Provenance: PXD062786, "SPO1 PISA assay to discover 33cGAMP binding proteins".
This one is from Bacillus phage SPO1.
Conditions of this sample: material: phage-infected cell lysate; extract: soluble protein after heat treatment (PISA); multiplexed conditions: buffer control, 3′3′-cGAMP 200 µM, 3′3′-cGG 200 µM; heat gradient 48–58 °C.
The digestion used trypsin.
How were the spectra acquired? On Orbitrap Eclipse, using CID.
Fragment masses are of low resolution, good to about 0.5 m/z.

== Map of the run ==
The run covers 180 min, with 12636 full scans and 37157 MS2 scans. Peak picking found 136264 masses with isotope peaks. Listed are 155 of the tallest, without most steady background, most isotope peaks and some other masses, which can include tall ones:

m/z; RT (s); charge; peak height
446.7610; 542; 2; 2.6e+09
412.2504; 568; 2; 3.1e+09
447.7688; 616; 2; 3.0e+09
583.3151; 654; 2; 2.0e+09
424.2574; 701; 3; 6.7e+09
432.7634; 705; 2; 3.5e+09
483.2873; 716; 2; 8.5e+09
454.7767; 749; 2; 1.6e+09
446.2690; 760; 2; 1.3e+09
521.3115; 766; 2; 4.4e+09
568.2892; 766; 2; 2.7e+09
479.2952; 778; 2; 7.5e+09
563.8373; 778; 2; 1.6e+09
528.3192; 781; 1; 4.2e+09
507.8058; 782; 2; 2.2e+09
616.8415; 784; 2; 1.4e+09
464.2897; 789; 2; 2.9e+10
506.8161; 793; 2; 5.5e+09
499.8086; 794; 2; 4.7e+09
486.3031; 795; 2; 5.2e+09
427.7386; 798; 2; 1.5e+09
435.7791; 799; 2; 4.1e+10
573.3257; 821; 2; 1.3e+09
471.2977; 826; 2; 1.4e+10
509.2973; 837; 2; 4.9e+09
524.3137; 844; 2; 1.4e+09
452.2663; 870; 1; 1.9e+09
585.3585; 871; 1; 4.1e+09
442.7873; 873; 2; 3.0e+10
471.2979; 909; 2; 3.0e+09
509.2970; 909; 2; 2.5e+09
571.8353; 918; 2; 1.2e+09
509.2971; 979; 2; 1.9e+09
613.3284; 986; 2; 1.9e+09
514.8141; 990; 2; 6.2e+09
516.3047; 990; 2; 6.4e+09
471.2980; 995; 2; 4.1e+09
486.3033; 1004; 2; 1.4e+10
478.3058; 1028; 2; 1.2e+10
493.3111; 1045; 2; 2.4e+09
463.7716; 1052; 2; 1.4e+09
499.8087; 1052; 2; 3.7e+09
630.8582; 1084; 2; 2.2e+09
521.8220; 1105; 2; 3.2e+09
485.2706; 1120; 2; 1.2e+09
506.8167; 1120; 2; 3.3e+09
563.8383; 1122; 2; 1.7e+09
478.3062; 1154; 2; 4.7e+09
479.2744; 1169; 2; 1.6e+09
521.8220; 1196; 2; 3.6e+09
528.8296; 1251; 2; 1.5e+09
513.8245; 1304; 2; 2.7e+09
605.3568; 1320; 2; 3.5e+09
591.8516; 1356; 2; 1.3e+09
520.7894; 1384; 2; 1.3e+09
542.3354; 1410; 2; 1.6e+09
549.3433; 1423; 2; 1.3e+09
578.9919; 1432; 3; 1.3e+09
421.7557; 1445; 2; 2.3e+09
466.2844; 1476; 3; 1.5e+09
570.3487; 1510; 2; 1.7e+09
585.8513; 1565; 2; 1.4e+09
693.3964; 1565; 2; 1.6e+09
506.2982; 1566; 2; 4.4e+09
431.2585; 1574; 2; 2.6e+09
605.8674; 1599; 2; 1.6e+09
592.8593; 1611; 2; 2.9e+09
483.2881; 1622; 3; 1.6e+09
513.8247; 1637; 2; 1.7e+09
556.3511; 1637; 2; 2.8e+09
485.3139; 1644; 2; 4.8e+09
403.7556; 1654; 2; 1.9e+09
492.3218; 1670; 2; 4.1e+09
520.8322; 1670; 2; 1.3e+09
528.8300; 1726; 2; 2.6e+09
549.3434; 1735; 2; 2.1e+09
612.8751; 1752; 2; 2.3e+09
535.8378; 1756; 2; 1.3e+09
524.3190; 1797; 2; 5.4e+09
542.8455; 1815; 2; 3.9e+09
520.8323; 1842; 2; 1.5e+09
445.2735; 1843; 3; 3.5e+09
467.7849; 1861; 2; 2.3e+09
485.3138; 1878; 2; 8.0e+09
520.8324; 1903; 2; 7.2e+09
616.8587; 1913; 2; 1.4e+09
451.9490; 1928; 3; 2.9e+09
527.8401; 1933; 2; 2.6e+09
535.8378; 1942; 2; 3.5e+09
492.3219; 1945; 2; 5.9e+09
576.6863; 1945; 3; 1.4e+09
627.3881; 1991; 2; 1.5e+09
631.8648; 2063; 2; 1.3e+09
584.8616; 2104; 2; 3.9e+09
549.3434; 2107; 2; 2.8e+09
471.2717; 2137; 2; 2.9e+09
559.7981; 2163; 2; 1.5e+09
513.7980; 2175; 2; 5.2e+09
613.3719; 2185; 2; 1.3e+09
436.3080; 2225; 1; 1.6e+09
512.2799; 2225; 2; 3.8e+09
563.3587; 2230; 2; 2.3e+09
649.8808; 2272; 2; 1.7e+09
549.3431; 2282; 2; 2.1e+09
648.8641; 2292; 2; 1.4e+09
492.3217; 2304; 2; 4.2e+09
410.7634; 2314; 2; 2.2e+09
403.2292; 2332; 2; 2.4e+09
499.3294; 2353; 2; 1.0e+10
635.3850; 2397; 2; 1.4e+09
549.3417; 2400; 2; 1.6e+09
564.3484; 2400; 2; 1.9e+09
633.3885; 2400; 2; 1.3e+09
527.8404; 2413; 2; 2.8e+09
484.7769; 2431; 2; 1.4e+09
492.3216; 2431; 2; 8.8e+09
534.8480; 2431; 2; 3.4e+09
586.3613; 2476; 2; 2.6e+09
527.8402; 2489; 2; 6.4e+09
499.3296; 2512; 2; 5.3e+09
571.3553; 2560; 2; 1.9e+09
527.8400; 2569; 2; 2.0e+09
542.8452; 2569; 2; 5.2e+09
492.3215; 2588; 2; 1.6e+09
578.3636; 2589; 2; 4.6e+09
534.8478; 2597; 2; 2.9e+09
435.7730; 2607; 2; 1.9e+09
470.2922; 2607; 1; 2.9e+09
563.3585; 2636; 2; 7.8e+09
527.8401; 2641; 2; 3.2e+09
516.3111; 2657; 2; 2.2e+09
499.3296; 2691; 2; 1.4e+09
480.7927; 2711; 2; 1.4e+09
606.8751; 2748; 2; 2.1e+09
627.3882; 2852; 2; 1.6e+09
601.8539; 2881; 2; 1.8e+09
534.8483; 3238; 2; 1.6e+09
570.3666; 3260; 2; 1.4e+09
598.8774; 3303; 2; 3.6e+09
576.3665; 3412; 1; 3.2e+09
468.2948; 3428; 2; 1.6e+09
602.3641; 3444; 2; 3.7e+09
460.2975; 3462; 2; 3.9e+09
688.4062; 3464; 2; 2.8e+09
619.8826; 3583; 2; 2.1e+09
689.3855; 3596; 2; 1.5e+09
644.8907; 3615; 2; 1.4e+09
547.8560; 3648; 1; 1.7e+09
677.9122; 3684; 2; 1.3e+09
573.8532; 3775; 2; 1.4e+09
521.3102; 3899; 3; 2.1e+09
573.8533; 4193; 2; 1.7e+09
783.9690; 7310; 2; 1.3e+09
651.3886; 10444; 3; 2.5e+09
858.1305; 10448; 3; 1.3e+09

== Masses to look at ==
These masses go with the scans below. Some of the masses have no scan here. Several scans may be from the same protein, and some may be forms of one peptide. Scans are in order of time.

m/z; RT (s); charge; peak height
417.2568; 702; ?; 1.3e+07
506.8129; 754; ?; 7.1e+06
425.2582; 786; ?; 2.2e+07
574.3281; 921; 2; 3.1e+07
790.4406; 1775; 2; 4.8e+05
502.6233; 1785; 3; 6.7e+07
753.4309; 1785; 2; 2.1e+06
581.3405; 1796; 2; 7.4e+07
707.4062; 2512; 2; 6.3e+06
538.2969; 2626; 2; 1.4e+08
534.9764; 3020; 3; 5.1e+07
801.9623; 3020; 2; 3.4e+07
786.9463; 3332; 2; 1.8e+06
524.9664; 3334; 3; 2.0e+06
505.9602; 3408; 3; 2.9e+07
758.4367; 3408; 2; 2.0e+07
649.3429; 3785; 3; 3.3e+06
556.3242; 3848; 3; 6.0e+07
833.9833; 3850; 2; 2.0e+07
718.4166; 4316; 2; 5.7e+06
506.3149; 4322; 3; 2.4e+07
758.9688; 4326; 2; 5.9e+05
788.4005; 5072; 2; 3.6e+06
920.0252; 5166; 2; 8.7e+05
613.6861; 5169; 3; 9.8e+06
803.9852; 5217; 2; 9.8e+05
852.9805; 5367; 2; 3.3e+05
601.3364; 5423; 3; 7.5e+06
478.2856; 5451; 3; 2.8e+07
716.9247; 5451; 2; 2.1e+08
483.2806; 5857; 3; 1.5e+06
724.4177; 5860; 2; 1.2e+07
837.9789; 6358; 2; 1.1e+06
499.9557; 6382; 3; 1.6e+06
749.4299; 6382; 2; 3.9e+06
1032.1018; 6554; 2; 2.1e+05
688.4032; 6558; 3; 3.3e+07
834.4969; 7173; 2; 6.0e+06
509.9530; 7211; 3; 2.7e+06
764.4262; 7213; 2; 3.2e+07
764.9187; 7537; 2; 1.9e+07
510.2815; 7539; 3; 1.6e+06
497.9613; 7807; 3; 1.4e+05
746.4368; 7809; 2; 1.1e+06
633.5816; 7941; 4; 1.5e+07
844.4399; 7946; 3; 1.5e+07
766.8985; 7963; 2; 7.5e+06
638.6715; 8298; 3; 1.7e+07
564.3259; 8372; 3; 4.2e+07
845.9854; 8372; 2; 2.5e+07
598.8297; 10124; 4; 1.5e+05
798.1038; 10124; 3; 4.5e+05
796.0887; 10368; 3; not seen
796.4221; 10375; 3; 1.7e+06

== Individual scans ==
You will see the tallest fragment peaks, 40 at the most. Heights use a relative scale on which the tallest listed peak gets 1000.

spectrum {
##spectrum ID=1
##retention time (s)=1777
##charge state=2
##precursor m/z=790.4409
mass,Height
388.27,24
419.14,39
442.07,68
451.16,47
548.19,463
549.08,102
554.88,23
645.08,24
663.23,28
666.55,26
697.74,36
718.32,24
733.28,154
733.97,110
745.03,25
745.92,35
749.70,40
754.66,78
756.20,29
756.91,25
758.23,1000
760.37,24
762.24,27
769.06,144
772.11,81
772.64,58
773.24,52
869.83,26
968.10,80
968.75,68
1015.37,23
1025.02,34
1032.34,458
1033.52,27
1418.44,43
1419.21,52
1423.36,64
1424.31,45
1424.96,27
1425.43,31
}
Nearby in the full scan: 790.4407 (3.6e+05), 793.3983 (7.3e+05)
Top candidate: [TMTpro]-HLM[Oxidation]NTDPK[TMTpro] [60%] or none of these [40%]
Protein: Gp2.31 (2.31, B6V2Z5), if the peptide is right
Fragment annotation:
ion	m/z
y2+	548.19
b6+	1032.34
y2+ isotope	549.08
b1+	442.07
y1+	451.16
y3+	663.23
b6+ isotope	1033.52
b6-NH3+	1015.37

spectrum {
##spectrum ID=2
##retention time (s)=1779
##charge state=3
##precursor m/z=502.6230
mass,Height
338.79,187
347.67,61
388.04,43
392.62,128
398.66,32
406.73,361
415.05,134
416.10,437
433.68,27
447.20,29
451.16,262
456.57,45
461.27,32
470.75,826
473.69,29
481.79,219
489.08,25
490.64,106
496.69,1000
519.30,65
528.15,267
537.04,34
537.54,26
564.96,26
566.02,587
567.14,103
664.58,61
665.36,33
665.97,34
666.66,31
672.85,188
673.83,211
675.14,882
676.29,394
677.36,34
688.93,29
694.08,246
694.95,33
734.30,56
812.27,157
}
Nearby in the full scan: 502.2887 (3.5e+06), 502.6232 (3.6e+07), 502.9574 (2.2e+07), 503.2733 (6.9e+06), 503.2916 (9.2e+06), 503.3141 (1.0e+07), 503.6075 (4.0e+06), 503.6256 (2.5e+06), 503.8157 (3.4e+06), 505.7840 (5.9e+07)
Top candidate: [TMTpro]-ALADHQDK[TMTpro] [99%]
Protein: Gp2.31 (2.31, B6V2Z5)
Fragment annotation:
ion	m/z
parent-H2O+++	496.69
b4+	675.14
b6++	470.75
y2+	566.02
y4++	416.10
b4+ isotope	676.29
b5++	406.73
b7++	528.15
y1+	451.16
y3+	694.08
b5+	812.27
y2+ isotope	567.14
y3+ isotope	694.95
y5++	473.69
b2+	489.08

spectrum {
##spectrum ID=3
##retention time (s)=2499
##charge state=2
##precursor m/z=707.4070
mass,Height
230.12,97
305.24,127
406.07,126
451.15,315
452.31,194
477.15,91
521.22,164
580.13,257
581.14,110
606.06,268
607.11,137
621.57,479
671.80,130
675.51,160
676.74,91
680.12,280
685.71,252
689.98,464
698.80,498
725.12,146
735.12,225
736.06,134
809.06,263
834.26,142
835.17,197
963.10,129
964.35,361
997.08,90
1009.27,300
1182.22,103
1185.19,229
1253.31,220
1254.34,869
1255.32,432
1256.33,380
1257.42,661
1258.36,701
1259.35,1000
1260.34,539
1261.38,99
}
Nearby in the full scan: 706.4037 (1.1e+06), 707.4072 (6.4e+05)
Top candidate: [TMTpro]-TAEEVEK[TMTpro] [90%]
Fragment annotation:
ion	m/z
y1+	451.15
b3+	606.06
y2+	580.13
b4+	735.12
b5+	834.26
b3+ isotope	607.11
b4+ isotope	736.06
b6+	963.10
b1+	406.07
y2+ isotope	581.14
b2+	477.15

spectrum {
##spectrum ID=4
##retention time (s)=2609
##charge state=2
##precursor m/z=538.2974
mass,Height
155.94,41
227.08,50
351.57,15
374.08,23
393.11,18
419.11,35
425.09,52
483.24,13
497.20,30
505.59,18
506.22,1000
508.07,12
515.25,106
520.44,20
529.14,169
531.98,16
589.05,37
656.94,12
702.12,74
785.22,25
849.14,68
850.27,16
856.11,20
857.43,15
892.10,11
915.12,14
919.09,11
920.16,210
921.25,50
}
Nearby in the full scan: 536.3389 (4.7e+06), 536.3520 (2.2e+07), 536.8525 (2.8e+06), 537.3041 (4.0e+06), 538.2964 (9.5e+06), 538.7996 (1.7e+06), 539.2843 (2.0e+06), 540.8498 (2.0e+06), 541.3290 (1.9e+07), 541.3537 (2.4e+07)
Top candidate: [TMTpro]-NIGIM[Oxidation]AH [99%]
Fragment annotation:
ion	m/z
b6+	920.16
parent-H2O++	529.14
b2-NH3+	515.25
b4+	702.12
b5+	849.14
b6+ isotope	921.25
y2+	227.08
y1+	155.94
b3+	589.05
b1+	419.11
y3+	374.08
b5+ isotope	850.27

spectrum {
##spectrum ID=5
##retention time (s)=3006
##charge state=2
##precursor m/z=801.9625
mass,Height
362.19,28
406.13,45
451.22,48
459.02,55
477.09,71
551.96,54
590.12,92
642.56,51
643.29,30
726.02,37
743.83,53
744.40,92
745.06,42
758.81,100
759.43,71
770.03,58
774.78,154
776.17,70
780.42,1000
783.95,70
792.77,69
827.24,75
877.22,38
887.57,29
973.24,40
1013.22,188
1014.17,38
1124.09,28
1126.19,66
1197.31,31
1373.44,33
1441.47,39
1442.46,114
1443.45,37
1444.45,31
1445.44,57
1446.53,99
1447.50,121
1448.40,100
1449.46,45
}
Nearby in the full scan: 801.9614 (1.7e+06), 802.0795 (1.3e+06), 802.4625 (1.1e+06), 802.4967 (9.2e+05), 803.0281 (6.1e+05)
Top candidate: [TMTpro]-TAIGETSSTK[TMTpro] [99%]
Fragment annotation:
ion	m/z
y7+	1013.22
b3+	590.12
y5+	827.24
b2+	477.09
b5+	776.17
parent-H2O++	792.77
y8+	1126.19
b2-H2O+	459.02
y2+	551.96
y1+	451.22
b1+	406.13
y7+ isotope	1014.17
b6+	877.22
y4+	726.02
y9+	1197.31

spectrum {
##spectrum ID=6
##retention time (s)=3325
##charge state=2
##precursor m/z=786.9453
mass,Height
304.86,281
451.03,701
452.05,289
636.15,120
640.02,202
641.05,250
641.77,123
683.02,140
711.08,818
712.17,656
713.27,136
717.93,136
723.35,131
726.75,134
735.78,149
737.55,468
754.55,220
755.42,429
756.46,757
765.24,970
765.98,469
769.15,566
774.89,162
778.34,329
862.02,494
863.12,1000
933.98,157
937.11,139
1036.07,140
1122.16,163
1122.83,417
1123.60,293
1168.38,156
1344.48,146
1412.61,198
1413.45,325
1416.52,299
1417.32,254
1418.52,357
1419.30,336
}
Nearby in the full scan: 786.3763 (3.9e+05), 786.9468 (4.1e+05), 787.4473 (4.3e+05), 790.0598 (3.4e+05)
Top candidate: [TMTpro]-TAYAPQADK[TMTpro] [90%]
Fragment annotation:
ion	m/z
y4+	765.24
b4+	711.08
y1+	451.03
y5+	862.02
y1+ isotope	452.05
b3+	640.02
b8+	1122.16

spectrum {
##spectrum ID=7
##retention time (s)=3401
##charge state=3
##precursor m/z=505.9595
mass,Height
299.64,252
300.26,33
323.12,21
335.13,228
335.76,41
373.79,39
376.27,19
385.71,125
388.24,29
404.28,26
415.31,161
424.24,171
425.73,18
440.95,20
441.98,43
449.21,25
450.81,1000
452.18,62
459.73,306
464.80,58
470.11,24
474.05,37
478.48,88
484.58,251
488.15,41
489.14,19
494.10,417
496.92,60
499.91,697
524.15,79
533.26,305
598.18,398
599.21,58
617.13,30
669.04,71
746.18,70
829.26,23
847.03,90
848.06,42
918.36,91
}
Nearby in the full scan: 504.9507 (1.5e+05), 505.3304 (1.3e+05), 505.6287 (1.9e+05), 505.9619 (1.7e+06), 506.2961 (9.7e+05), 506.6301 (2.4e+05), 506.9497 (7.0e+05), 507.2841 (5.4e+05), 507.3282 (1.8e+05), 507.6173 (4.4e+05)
Top candidate: [TMTpro]-VVNETAM[Oxidation]K[TMTpro] [98%]
Protein: Gp2.31 (2.31, B6V2Z5)
Fragment annotation:
ion	m/z
parent-H2O+++	499.91
y2+	598.18
b6++	459.73
b7++	533.26
y2++	299.64
y3++	335.13
b5++	424.24
b5-H2O++	415.31
y4++	385.71
b6+	918.36
b5+	847.03
b7-H2O++	524.15
y3+	669.04
b4+	746.18
b5+ isotope	848.06
b4++	373.79
b3+	617.13
b5-H2O+	829.26

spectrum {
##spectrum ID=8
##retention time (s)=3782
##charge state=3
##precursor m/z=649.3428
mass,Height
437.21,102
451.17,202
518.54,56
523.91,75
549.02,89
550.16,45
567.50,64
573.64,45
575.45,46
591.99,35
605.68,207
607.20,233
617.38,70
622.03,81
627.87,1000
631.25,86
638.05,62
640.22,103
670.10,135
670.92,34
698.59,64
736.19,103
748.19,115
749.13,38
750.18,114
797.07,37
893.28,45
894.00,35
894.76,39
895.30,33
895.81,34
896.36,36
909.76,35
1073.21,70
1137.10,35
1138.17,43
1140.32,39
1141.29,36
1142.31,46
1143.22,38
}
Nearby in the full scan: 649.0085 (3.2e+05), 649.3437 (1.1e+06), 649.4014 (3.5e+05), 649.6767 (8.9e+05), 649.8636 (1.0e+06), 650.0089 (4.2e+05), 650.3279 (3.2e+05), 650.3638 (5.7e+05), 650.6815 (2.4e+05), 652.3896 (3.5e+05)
Top candidate: [TMTpro]-ESM[Oxidation]ELYHEGVK[TMTpro] [99%]
Protein: Gp2.31 (2.31, B6V2Z5)
Fragment annotation:
ion	m/z
y3+	607.20
b7++	605.68
y1+	451.17
b8++	670.10
a3+ or y8++	640.22
y4+	736.19
y5++	437.21
y8-NH3++ or y8-H2O++	631.25
b6+	1073.21
b9++	698.59
y6++	518.54
b4+	797.07

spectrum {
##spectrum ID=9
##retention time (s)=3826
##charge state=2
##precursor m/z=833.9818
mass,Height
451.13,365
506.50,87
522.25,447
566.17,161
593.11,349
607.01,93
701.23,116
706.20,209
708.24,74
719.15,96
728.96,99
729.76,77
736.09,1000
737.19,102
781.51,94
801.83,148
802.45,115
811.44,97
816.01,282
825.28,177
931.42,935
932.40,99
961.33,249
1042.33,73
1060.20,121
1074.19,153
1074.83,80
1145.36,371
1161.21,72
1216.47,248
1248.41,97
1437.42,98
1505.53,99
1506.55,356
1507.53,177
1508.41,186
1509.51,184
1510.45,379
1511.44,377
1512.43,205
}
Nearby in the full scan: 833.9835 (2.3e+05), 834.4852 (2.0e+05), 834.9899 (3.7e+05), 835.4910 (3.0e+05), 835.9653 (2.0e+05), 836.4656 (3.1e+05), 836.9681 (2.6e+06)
Top candidate: [TMTpro]-NSTEPQLAAK[TMTpro] [99%]
Protein: Gp2.31 (2.31, B6V2Z5)
Fragment annotation:
ion	m/z
b4+	736.09
y6+	931.42
y2+	522.25
b8+	1145.36
y1+	451.13
y3+	593.11
b6+	961.33
b9+	1216.47
y4+	706.20
b7+	1074.19
y7+	1060.20
b4+ isotope	737.19
y6+ isotope	932.40
y9+	1248.41
b4-NH3+	719.15
b3+	607.01
a4+	708.24
y7-H2O+	1042.33
y8+	1161.21

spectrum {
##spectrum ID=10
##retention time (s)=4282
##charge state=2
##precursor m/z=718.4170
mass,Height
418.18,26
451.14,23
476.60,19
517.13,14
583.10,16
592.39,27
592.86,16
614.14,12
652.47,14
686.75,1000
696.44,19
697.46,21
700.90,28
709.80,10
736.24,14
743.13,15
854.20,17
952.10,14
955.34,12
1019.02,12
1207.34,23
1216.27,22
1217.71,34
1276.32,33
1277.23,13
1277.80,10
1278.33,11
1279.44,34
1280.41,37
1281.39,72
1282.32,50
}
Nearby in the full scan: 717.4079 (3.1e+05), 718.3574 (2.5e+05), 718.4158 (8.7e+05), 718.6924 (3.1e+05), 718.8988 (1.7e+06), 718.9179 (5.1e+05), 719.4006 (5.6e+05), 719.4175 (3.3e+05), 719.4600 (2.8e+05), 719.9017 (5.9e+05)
Top candidate: no reliable match

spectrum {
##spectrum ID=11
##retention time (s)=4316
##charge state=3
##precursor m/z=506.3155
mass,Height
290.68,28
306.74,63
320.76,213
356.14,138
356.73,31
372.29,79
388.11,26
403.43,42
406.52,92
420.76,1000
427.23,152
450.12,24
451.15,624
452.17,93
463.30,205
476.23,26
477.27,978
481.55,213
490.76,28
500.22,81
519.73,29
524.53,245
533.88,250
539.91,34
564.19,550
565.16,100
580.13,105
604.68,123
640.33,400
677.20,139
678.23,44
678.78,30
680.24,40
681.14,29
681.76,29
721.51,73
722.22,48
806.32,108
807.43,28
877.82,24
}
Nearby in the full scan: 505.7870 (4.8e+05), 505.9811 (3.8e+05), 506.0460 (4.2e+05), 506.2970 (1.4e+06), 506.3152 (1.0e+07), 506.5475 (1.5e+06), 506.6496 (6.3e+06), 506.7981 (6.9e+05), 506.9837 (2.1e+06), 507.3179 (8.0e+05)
Top candidate: [TMTpro]-TPHAEILK[TMTpro] [99%]
Fragment annotation:
ion	m/z
b5++	420.76
b6++	477.27
y1+	451.15
y2+	564.19
b3+	640.33
b7++	533.88
b3++	320.76
y3+	677.20
b4++	356.14
y4+	806.32
y2+ isotope	565.16
y1+ isotope	452.17
parent-H2O+++	500.22
y3+ isotope	678.23
y4+ isotope	807.43

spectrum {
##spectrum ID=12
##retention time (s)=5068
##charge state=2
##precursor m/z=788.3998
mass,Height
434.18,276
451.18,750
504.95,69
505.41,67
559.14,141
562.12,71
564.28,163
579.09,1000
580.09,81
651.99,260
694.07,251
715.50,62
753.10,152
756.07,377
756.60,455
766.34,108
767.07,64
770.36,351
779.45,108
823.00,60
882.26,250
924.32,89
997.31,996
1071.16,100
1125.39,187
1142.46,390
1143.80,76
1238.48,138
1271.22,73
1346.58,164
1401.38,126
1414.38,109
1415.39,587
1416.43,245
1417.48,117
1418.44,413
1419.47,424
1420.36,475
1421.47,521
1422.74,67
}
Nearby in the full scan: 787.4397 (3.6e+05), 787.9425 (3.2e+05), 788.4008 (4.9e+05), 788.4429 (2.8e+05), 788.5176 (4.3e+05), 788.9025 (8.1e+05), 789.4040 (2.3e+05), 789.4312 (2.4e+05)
Top candidate: [TMTpro]-EAFTEDQIYR [99%]
Fragment annotation:
ion	m/z
y4+	579.09
b6+	997.31
y3+	451.18
y9+	1142.46
b1+	434.18
b3+	651.99
y5+	694.07
b5+	882.26
b7+	1125.39
b4+	753.10
b8+	1238.48
b9+	1401.38
parent-H2O++	779.45
y8+	1071.16
y7+	924.32
y4+ isotope	580.09
y4-NH3+	562.12
b2+	504.95
y6+	823.00

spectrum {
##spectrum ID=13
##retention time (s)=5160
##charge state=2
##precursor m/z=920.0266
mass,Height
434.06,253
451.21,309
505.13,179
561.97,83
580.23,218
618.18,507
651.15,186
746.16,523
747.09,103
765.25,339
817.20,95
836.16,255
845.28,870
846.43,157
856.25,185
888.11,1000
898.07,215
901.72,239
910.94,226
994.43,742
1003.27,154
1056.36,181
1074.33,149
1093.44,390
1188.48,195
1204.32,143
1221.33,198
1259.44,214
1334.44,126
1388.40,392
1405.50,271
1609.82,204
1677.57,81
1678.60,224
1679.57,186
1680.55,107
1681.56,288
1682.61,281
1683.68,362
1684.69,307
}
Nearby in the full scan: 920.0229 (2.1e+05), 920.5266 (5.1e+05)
Top candidate: [TMTpro]-EALQVASANAEK[TMTpro] [99%]
Fragment annotation:
ion	m/z
b5+	845.28
y7+	994.43
b4+	746.16
b3+	618.18
b11+	1388.40
y8+	1093.44
y4+	765.25
y1+	451.21
y11+	1405.50
y5+	836.16
b1+	434.06
parent-H2O++	910.94
y2+	580.23
b10+	1259.44
y9+	1221.33
b9+	1188.48
y3+	651.15
b8-H2O+	1056.36
b2+	505.13
b5+ isotope	846.43
b7+	1003.27
b8+	1074.33
y9-NH3+	1204.32
y10+	1334.44
b4+ isotope	747.09
a5+	817.20

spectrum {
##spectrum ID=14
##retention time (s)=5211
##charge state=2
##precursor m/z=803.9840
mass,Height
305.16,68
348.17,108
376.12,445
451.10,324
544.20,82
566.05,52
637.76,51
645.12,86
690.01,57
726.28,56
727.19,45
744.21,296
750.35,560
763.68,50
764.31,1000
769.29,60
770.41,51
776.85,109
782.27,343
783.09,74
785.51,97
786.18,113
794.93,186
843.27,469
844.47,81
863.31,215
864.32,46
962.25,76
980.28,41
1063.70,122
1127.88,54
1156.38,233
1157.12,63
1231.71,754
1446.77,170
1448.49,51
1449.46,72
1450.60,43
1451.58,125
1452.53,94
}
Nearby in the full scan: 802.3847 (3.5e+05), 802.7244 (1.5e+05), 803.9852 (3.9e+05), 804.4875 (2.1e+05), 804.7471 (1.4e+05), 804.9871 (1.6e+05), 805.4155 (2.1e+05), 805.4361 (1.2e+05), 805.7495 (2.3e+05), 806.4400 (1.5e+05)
Top candidate: [TMTpro]-APATVVPTDK[TMTpro] [99%]
Protein: Gp2.31 (2.31, B6V2Z5)
Fragment annotation:
ion	m/z
y4+	764.31
y9+	1231.71
b6+	843.27
b1+	376.12
y1+	451.10
b5+	744.21
b9+	1156.38
y5+	863.31
parent-H2O++	794.93
y7+	1063.70
a1+	348.17
b4+	645.12
b3+	544.20
b6+ isotope	844.47
y6+	962.25
b5-H2O+	726.28
y2+	566.05
y5+ isotope	864.32

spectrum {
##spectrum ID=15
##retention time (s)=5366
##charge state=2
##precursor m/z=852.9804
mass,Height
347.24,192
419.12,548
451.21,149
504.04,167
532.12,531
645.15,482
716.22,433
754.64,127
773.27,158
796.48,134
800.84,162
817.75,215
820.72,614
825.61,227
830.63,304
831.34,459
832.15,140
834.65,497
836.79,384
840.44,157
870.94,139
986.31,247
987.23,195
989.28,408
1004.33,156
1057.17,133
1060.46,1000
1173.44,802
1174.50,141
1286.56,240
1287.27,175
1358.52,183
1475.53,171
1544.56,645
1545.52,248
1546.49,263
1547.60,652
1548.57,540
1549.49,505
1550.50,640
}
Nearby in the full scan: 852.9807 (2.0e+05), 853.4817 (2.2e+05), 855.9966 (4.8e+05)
Top candidate: [TMTpro]-NIIAGNVATAEATR [99%]
Fragment annotation:
ion	m/z
y11+	1060.46
y12+	1173.44
b1+	419.12
b2+	532.12
b3+	645.15
b4+	716.22
y10+	989.28
b7+	986.31
y13+	1286.56
b7+ isotope	987.23
y3+	347.24
b11+	1358.52
a2+	504.04
b5+	773.27
y12+ isotope	1174.50

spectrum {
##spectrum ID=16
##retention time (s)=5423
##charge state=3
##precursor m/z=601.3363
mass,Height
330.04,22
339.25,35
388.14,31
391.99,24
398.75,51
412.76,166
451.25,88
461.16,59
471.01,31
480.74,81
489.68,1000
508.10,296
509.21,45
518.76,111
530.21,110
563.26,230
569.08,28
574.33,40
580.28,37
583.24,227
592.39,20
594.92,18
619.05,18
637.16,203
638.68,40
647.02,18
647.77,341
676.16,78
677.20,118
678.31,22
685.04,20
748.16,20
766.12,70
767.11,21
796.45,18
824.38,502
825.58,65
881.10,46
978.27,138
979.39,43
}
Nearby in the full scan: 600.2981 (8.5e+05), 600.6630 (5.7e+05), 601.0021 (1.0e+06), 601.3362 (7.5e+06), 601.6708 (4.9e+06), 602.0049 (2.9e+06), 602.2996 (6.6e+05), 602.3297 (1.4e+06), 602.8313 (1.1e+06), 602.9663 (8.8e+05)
Top candidate: K[TMTpro]PFFPDEEGK[TMTpro] [80%] or [TMTpro]-KPFFPDEEGK[TMTpro] [20%]
Too few site-determining ions to place the modification firmly.
Protein: Gp2.31 (2.31, B6V2Z5)
Fragment annotation, taking the likeliest candidate:
ion	m/z
y6++	489.68
b4+	824.38
b8++	647.77
y2+	508.10
y7++	563.26
b7++	583.24
y3+	637.16
b4++	412.76
y6+	978.27
b3+	677.20
b6++	518.76
b2+	530.21
y1+	451.25
y6-H2O++	480.74
y4+	766.12
b5++	461.16
y2+ isotope	509.21
y6+ isotope	979.39
b8-H2O++	638.68
b3++	339.25
b3+ isotope	678.31
y4+ isotope	767.11
y4-H2O+	748.16

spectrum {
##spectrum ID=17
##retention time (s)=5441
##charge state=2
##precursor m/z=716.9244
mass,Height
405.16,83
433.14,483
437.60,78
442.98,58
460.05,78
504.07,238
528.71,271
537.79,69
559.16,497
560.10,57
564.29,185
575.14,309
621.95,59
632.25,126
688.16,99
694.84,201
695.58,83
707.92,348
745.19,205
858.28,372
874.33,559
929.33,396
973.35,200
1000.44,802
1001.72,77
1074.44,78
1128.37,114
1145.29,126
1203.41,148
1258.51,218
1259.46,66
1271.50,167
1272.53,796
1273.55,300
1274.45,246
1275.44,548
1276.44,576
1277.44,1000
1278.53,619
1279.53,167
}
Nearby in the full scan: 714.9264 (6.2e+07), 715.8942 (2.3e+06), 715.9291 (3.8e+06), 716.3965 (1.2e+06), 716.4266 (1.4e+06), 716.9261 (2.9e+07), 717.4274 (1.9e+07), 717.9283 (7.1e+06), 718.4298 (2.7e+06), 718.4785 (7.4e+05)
Top candidate: [TMTpro]-QAAGLEVTAIR [99%]
Fragment annotation:
ion	m/z
y10+	1000.44
b6+	874.33
y5+	559.16
b1+	433.14
y9+	929.33
y8+	858.28
parent-H2O++	707.92
b3+	575.14
b2+	504.07
b10+	1258.51
b5+	745.19
b7+	973.35
b4+	632.25
b9-NH3+	1128.37
y6+	688.16
a1+	405.16
b8+	1074.44
y4+	460.05
b10+ isotope	1259.46
y4-NH3+	442.98
y5+ isotope	560.10

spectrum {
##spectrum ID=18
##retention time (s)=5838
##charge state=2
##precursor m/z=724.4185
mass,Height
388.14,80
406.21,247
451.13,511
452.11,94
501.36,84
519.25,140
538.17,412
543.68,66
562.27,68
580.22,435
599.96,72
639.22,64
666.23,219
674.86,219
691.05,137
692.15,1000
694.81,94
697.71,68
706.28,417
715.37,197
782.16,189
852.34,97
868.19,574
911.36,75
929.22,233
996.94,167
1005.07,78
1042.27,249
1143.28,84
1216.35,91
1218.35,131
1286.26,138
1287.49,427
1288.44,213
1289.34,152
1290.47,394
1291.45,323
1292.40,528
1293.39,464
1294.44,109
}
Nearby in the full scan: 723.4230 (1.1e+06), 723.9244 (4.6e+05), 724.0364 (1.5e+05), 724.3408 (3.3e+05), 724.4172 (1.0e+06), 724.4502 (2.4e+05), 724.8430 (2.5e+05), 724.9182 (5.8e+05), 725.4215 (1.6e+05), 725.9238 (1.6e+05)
Top candidate: [TMTpro]-TIFSDEK[TMTpro] [98%]
Fragment annotation:
ion	m/z
b5+	868.19
y1+	451.13
y2+	580.22
y6+	1042.27
b1+	406.21
y5+	929.22
b3+	666.23
parent-H2O++	715.37
y4+	782.16
b2+	519.25
y1+ isotope	452.11
b2-H2O+	501.36
y5-H2O+	911.36
y2-H2O+	562.27

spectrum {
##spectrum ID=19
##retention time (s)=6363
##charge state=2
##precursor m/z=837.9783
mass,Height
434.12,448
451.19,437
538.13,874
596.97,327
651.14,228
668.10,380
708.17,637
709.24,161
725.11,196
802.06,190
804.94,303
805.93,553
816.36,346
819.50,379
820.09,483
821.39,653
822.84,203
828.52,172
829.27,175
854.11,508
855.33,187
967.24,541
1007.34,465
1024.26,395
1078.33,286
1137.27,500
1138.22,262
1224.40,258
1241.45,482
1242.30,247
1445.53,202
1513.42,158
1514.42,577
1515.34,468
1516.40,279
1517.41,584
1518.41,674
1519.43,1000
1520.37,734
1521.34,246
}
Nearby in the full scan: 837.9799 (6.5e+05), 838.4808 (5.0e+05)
Top candidate: [TMTpro]-EYAGELGISK[TMTpro] [99%]
Fragment annotation:
ion	m/z
y2+	538.13
y5+	821.39
y4+	708.17
b6+	967.24
b5+	854.11
b8+	1137.27
y9+	1241.45
y7+	1007.34
b1+	434.12
y1+	451.19
b7+	1024.26
b3+	668.10
b2+	596.97
y8+	1078.33
b8+ isotope	1138.22
b9+	1224.40
y9+ isotope	1242.30
y3+	651.14
b4+	725.11
parent-H2O++	828.52
y4+ isotope	709.24

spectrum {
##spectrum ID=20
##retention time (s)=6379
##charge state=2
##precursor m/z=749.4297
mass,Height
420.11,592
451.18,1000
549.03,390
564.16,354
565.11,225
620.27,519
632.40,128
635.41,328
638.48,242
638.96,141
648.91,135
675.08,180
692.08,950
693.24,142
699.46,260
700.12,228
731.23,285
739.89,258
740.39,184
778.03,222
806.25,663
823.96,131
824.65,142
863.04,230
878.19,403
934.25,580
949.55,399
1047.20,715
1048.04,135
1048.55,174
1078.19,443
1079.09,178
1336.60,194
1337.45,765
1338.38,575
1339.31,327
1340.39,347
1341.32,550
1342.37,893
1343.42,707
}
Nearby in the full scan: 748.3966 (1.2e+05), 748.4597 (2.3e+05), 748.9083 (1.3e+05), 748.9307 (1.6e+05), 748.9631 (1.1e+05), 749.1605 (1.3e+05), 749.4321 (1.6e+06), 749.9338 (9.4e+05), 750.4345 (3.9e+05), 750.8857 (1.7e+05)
Top candidate: [TMTpro]-DEAWGAIK[TMTpro] [99%]
Fragment annotation:
ion	m/z
y1+	451.18
y4+	692.08
b7+	1047.20
b4+	806.25
b1+	420.11
b6+	934.25
b3+	620.27
y7+	1078.19
y5+	878.19
y6+	949.55
b2+	549.03
y2+	564.16
y3+	635.41
b5+	863.04
parent-H2O++	740.39
y4-NH3+	675.08
y7+ isotope	1079.09
y4+ isotope	693.24
b7+ isotope	1048.04

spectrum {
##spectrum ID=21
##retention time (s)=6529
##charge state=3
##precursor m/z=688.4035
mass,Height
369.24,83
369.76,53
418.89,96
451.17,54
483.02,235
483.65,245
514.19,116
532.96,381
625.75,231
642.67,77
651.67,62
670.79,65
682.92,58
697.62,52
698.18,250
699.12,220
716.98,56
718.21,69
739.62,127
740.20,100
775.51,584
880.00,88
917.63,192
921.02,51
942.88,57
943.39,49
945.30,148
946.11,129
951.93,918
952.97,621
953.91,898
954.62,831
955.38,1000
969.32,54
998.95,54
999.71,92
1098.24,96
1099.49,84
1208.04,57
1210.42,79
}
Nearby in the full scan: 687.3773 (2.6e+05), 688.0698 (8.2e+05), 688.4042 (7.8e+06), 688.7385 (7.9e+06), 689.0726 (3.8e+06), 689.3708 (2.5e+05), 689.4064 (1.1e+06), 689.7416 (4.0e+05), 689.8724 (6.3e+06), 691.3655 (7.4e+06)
Top candidate: [TMTpro]-K[TMTpro]VEVGEDLAPIER [99%]
Protein: Gp2.31 (2.31, B6V2Z5)
Fragment annotation:
ion	m/z
b9++	775.51
b4++	532.96
y6+	698.18
b3++	483.65
b6++	625.75
b12++	945.30
b8++	739.62
y4+	514.19
y10+	1098.24
b2++	418.89
b1++	369.24
y11-NH3+	1210.42

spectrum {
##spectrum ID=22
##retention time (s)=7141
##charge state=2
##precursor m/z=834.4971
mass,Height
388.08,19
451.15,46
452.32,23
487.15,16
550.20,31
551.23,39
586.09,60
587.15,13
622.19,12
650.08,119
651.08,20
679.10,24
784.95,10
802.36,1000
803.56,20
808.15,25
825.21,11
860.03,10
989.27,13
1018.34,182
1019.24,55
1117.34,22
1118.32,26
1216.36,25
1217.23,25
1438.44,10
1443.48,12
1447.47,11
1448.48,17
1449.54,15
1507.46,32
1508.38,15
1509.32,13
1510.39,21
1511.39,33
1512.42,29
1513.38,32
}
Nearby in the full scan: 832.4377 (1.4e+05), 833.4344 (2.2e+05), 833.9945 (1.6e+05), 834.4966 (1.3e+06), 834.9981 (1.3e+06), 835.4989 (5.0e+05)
Top candidate: [TMTpro]-M[Oxidation]VVPIEEVK[TMTpro] [99%]
Protein: Gp2.31 (2.31, B6V2Z5)
Fragment annotation:
ion	m/z
y6+	1018.34
b3+	650.08
y6+ isotope	1019.24
y1+	451.15
b2+	551.23
y2+	550.20
b7+	1118.32
b8+	1217.23
y8+	1216.36
y4+	808.15
y3+	679.10
y7+	1117.34
b3+ isotope	651.08
b6+	989.27

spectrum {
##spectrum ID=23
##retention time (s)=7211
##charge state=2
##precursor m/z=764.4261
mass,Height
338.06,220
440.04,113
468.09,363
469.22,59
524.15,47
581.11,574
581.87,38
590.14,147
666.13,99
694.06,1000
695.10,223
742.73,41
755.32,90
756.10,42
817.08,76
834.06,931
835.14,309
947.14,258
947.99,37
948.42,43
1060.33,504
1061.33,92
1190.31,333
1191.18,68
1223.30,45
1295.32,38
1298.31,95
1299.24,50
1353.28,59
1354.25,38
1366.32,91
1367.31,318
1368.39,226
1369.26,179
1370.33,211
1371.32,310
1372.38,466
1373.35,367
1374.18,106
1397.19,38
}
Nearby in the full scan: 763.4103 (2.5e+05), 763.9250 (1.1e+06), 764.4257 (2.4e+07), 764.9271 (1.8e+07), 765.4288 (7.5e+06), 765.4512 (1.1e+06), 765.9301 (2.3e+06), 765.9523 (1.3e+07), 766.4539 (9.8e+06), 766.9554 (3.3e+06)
Top candidate: [TMTpro]-YLIPVNGEYR [99%]
Fragment annotation:
ion	m/z
b3+	694.06
y7+	834.06
b2+	581.11
y9+	1060.33
b1+	468.09
b8+	1190.31
y7+ isotope	835.14
y8+	947.14
b3+ isotope	695.10
y2+	338.06
a1+	440.04
a3+	666.13
parent-H2O++	755.32
y7-NH3+	817.08
b8+ isotope	1191.18
b1+ isotope	469.22
b9+	1353.28
y4+	524.15
b9+ isotope	1354.25
y8+ isotope	947.99

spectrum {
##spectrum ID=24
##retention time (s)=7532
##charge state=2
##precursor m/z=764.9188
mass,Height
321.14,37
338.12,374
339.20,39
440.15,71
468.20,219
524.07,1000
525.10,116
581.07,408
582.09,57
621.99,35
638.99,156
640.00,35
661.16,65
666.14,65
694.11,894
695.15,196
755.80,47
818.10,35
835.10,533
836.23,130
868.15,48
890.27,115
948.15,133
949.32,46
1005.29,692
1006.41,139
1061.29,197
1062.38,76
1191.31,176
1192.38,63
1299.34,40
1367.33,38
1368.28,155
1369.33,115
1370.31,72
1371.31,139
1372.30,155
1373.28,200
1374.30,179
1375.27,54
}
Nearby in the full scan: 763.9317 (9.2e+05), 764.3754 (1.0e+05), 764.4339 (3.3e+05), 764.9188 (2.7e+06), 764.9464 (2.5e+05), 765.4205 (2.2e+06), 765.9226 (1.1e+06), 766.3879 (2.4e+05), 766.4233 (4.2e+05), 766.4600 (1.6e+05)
Compared with scan 23, the neutral mass is about 0.99 Da heavier. Recurring here: scan 23's b1+, b2+, b3+, y2+ and y4+.
Top candidate: [TMTpro]-YLIPVN[Deamidated]GEYR [99%]
Fragment annotation:
ion	m/z
y4+	524.07
b3+	694.11
b6+	1005.29
y7+	835.10
b2+	581.07
y2+	338.12
b1+	468.20
y9+	1061.29
b3+ isotope	695.15
b8+	1191.31
y5+	638.99
b6+ isotope	1006.41
y8+	948.15
y7+ isotope	836.23
y4+ isotope	525.10
b5+	890.27
b7+	1062.38
a1+	440.15
a3+	666.14
b8+ isotope	1192.38
b2+ isotope	582.09
parent-H2O++	755.80
y8+ isotope	949.32
y7-NH3+	818.10
y5-NH3+	621.99
y5+ isotope	640.00

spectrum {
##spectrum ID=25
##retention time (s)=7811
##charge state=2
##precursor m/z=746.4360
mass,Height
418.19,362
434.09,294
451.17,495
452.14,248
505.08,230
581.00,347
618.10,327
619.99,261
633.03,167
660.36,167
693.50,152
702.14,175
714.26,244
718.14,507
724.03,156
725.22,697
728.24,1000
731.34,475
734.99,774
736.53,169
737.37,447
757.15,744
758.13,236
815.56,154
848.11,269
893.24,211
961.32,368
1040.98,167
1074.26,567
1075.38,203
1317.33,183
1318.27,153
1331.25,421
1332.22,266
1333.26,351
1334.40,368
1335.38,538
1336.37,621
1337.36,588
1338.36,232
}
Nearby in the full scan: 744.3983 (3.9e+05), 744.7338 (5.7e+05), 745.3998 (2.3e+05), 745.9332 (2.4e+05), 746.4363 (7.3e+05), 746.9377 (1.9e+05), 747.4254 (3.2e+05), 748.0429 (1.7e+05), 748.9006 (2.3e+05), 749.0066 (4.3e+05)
Top candidate: [TMTpro]-LTTDLIINER [99%]
Fragment annotation:
ion	m/z
b4+	734.99
y6+	757.15
y9+	1074.26
parent-H2O++	737.37
b6+	961.32
b1+ or y3+	418.19
b5+	848.11
b3+	619.99
y6+ isotope	758.13
y9+ isotope	1075.38
b9+	1317.33
b9+ isotope	1318.27

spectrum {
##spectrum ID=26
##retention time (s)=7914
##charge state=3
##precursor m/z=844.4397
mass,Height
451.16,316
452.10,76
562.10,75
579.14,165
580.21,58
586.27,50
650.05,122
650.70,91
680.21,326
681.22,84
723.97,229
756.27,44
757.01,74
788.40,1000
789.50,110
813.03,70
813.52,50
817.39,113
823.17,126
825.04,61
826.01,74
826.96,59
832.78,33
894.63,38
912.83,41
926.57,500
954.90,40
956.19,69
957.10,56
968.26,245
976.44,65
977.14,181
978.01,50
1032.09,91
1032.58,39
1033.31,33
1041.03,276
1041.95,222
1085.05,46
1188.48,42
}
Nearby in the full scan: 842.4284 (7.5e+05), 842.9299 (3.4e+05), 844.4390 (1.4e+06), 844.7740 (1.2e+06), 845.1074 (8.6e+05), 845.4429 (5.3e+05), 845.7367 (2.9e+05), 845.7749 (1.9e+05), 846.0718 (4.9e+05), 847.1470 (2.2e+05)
Top candidate: [TMTpro]-M[Oxidation]PHNLEEQFEIYTQK[TMTpro] [99%]
Fragment annotation:
ion	m/z
b10++	788.40
b12++	926.57
y3+	680.21
y1+	451.16
b14++	1041.03
b13-NH3++ or b13-H2O++	968.26
b9++	723.97
b13++	977.14
y2+	579.14
b8++	650.05
y3+ isotope	681.22
b1+	452.10
y2-NH3+	562.10
y2+ isotope	580.21
b7++	586.27

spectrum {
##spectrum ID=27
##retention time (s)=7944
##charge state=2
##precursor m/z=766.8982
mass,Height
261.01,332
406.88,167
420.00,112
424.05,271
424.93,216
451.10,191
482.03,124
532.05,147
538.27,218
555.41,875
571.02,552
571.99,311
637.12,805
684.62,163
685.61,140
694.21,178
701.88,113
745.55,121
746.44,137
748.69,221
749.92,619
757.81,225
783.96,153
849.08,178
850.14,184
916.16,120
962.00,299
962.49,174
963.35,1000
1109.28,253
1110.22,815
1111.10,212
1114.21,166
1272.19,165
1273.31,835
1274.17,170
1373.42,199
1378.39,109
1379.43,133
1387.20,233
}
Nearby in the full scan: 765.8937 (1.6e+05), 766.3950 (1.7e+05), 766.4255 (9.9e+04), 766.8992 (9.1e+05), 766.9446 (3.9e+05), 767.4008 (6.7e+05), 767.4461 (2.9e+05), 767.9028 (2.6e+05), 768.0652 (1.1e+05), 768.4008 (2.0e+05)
Top candidate: [TMTpro]-NISTEIFYNQ [99%]
Protein: Gp2.31 (2.31, B6V2Z5)
Fragment annotation:
ion	m/z
y4+	571.02
y2+	261.01
y3+	424.05
b7+	1109.28
parent-H2O++	757.81
b6+	962.49
y9+	1114.21
b2+	532.05

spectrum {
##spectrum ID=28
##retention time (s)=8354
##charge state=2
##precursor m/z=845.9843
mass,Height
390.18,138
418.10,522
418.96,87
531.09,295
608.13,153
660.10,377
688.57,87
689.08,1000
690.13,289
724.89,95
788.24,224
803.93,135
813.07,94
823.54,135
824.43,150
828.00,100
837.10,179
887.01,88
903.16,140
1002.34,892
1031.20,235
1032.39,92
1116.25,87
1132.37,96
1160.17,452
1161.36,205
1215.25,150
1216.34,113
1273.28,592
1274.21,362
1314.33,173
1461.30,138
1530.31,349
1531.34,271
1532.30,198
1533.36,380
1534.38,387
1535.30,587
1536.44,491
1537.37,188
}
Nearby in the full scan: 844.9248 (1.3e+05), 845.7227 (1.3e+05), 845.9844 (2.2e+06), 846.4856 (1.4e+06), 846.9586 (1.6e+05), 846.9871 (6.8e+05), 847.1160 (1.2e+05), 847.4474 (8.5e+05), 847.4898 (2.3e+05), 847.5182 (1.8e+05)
Top candidate: [TMTpro]-LIEQVDNVVTTR [99%]
Protein: Gp2.31 (2.31, B6V2Z5)
Fragment annotation:
ion	m/z
y6+	689.08
b6+	1002.34
y11+	1273.28
b1+	418.10
y10+	1160.17
b3+	660.10
y11+ isotope	1274.21
b2+	531.09
y6+ isotope	690.13
y9+	1031.20
b4+	788.24
y10+ isotope	1161.36
b9+	1314.33
b8+	1215.25
y8+	903.16
a1+	390.18
y7+	803.93
b8+ isotope	1216.34
y9+ isotope	1032.39
b1+ isotope	418.96
b7+	1116.25

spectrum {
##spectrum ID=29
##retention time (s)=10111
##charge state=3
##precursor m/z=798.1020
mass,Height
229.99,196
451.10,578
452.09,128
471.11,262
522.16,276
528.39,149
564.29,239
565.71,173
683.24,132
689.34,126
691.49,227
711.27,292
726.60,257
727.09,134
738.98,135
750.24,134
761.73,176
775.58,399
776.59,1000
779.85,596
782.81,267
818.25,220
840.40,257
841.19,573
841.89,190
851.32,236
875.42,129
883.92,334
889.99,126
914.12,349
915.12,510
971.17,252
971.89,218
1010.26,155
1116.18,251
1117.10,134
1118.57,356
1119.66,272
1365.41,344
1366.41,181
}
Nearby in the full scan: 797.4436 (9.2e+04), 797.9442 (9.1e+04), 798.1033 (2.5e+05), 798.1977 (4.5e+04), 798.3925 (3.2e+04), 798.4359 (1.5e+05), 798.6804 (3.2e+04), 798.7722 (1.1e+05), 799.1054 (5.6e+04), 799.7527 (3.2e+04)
Top candidate: [TMTpro]-SYDRDDAVGVAVEFLK[TMTpro] [90%]
Protein: Gp2.31 (2.31, B6V2Z5)
Fragment annotation:
ion	m/z
b12++	776.59
y1+	451.10
b13++	841.19
b14++	915.12
y3+	711.27
b5++	471.11
y11++	726.60
y4+	840.40
b15++	971.17
y2+	564.29
y6+	1010.26
b10-NH3++ or b10-H2O++	683.24
y1+ isotope	452.09

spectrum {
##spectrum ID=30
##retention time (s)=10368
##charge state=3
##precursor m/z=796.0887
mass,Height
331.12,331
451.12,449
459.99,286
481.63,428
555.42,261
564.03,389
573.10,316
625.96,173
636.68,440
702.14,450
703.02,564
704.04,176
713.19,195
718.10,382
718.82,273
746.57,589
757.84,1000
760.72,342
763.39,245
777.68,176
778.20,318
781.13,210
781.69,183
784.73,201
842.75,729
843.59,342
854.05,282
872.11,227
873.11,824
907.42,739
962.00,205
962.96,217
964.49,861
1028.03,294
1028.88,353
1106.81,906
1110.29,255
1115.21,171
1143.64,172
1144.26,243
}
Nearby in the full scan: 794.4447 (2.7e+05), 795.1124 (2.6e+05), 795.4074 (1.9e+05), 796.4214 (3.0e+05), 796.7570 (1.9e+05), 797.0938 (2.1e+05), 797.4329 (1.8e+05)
Top candidate: [TMTpro]-NISTEIFYNQGIELEGVR [90%]
Protein: Gp2.31 (2.31, B6V2Z5)
Fragment annotation:
ion	m/z
b10++	757.84
b17++	1106.81
b14++	964.49
b13++	907.42
b12++	842.75
y6+	702.14
b15++	1028.88
y3+	331.12
y5+	573.10
y4+	459.99
y8+	872.11
y12++	713.19

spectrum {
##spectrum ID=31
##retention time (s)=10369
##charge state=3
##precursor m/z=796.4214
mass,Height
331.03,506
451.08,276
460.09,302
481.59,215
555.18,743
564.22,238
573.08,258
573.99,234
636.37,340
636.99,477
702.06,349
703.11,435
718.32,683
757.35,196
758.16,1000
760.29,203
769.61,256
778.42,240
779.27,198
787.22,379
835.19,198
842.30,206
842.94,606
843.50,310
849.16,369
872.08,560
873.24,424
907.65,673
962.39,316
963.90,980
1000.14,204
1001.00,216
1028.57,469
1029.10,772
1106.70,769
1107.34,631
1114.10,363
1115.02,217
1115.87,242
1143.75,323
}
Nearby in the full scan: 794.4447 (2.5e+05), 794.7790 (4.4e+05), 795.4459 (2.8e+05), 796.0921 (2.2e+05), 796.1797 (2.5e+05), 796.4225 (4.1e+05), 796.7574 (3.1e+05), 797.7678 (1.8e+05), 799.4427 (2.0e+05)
Top candidate: [TMTpro]-NISTEIFYNQGIELEGVR picked at isotope +1 [90%]
Protein: Gp2.31 (2.31, B6V2Z5)
Fragment annotation:
ion	m/z
b10++	758.16
b14++	963.90
b17++	1106.70
b13++	907.65
b12++	842.94
y8+	872.08
y3+	331.03
b15++	1028.57
b5+	849.16
y6+	702.06
b6+	962.39
y4+	460.09
y5+	573.08
y13++	769.61
b6++	481.59
y9+	1000.14
y13-H2O++	760.29

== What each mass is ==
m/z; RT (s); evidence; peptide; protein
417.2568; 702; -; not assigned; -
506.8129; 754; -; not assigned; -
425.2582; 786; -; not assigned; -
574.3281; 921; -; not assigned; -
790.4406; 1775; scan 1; [TMTpro]-HLM[Oxidation]NTDPK[TMTpro] (uncertain); Gp2.31 (B6V2Z5), if the peptide is right
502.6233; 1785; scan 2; [TMTpro]-ALADHQDK[TMTpro]; Gp2.31 (B6V2Z5)
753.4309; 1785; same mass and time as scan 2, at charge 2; [TMTpro]-ALADHQDK[TMTpro]; Gp2.31 (B6V2Z5)
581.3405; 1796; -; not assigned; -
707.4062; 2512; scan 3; [TMTpro]-TAEEVEK[TMTpro]; -
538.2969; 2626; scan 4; [TMTpro]-NIGIM[Oxidation]AH; -
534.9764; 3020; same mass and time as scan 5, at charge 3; [TMTpro]-TAIGETSSTK[TMTpro]; -
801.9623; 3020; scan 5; [TMTpro]-TAIGETSSTK[TMTpro]; -
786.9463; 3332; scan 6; [TMTpro]-TAYAPQADK[TMTpro]; -
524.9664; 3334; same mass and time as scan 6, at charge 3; [TMTpro]-TAYAPQADK[TMTpro]; -
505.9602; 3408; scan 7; [TMTpro]-VVNETAM[Oxidation]K[TMTpro]; Gp2.31 (B6V2Z5)
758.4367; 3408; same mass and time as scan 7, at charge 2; [TMTpro]-VVNETAM[Oxidation]K[TMTpro]; Gp2.31 (B6V2Z5)
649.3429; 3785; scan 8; [TMTpro]-ESM[Oxidation]ELYHEGVK[TMTpro]; Gp2.31 (B6V2Z5)
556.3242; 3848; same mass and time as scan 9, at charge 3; [TMTpro]-NSTEPQLAAK[TMTpro]; Gp2.31 (B6V2Z5)
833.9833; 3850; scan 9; [TMTpro]-NSTEPQLAAK[TMTpro]; Gp2.31 (B6V2Z5)
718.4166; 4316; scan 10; not assigned; -
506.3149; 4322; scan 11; [TMTpro]-TPHAEILK[TMTpro]; -
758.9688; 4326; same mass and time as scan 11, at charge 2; [TMTpro]-TPHAEILK[TMTpro]; -
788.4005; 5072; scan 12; [TMTpro]-EAFTEDQIYR; -
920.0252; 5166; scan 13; [TMTpro]-EALQVASANAEK[TMTpro]; -
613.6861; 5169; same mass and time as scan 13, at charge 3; [TMTpro]-EALQVASANAEK[TMTpro]; -
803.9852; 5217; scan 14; [TMTpro]-APATVVPTDK[TMTpro]; Gp2.31 (B6V2Z5)
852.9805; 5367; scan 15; [TMTpro]-NIIAGNVATAEATR; -
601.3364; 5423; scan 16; K[TMTpro]PFFPDEEGK[TMTpro] (site uncertain); Gp2.31 (B6V2Z5)
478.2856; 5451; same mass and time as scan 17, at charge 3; [TMTpro]-QAAGLEVTAIR; -
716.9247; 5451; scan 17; [TMTpro]-QAAGLEVTAIR; -
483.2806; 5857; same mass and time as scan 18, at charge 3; [TMTpro]-TIFSDEK[TMTpro]; -
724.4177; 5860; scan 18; [TMTpro]-TIFSDEK[TMTpro]; -
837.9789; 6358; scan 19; [TMTpro]-EYAGELGISK[TMTpro]; -
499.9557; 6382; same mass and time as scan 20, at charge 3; [TMTpro]-DEAWGAIK[TMTpro]; -
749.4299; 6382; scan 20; [TMTpro]-DEAWGAIK[TMTpro]; -
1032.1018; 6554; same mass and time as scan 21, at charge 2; [TMTpro]-K[TMTpro]VEVGEDLAPIER; Gp2.31 (B6V2Z5)
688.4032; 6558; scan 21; [TMTpro]-K[TMTpro]VEVGEDLAPIER; Gp2.31 (B6V2Z5)
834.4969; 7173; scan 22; [TMTpro]-M[Oxidation]VVPIEEVK[TMTpro]; Gp2.31 (B6V2Z5)
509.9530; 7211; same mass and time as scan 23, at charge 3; [TMTpro]-YLIPVNGEYR; -
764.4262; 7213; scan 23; [TMTpro]-YLIPVNGEYR; -
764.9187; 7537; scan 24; [TMTpro]-YLIPVN[Deamidated]GEYR; -
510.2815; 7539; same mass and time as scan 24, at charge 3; [TMTpro]-YLIPVN[Deamidated]GEYR; -
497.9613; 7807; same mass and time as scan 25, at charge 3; [TMTpro]-LTTDLIINER; -
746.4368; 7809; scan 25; [TMTpro]-LTTDLIINER; -
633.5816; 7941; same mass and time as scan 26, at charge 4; [TMTpro]-M[Oxidation]PHNLEEQFEIYTQK[TMTpro]; -
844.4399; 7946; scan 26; [TMTpro]-M[Oxidation]PHNLEEQFEIYTQK[TMTpro]; -
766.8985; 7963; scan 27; [TMTpro]-NISTEIFYNQ; Gp2.31 (B6V2Z5)
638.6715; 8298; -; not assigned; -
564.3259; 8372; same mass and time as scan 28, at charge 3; [TMTpro]-LIEQVDNVVTTR; Gp2.31 (B6V2Z5)
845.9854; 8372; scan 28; [TMTpro]-LIEQVDNVVTTR; Gp2.31 (B6V2Z5)
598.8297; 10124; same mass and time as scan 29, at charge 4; [TMTpro]-SYDRDDAVGVAVEFLK[TMTpro]; Gp2.31 (B6V2Z5)
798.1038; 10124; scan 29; [TMTpro]-SYDRDDAVGVAVEFLK[TMTpro]; Gp2.31 (B6V2Z5)
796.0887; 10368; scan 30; [TMTpro]-NISTEIFYNQGIELEGVR; Gp2.31 (B6V2Z5)
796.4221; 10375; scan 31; [TMTpro]-NISTEIFYNQGIELEGVR picked at isotope +1; Gp2.31 (B6V2Z5)

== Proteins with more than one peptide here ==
- Scans 2, 7, 8, 9, 14, 16, 21, 22, 27, 28, 29, 30 and 31: 12 peptides of Gp2.31 (2.31, B6V2Z5). These scans cover residues 20-27, 77-96, 136-156, 165-191, 205-227 and 240-265 of its 314 residues. Scan 1 may belong here too.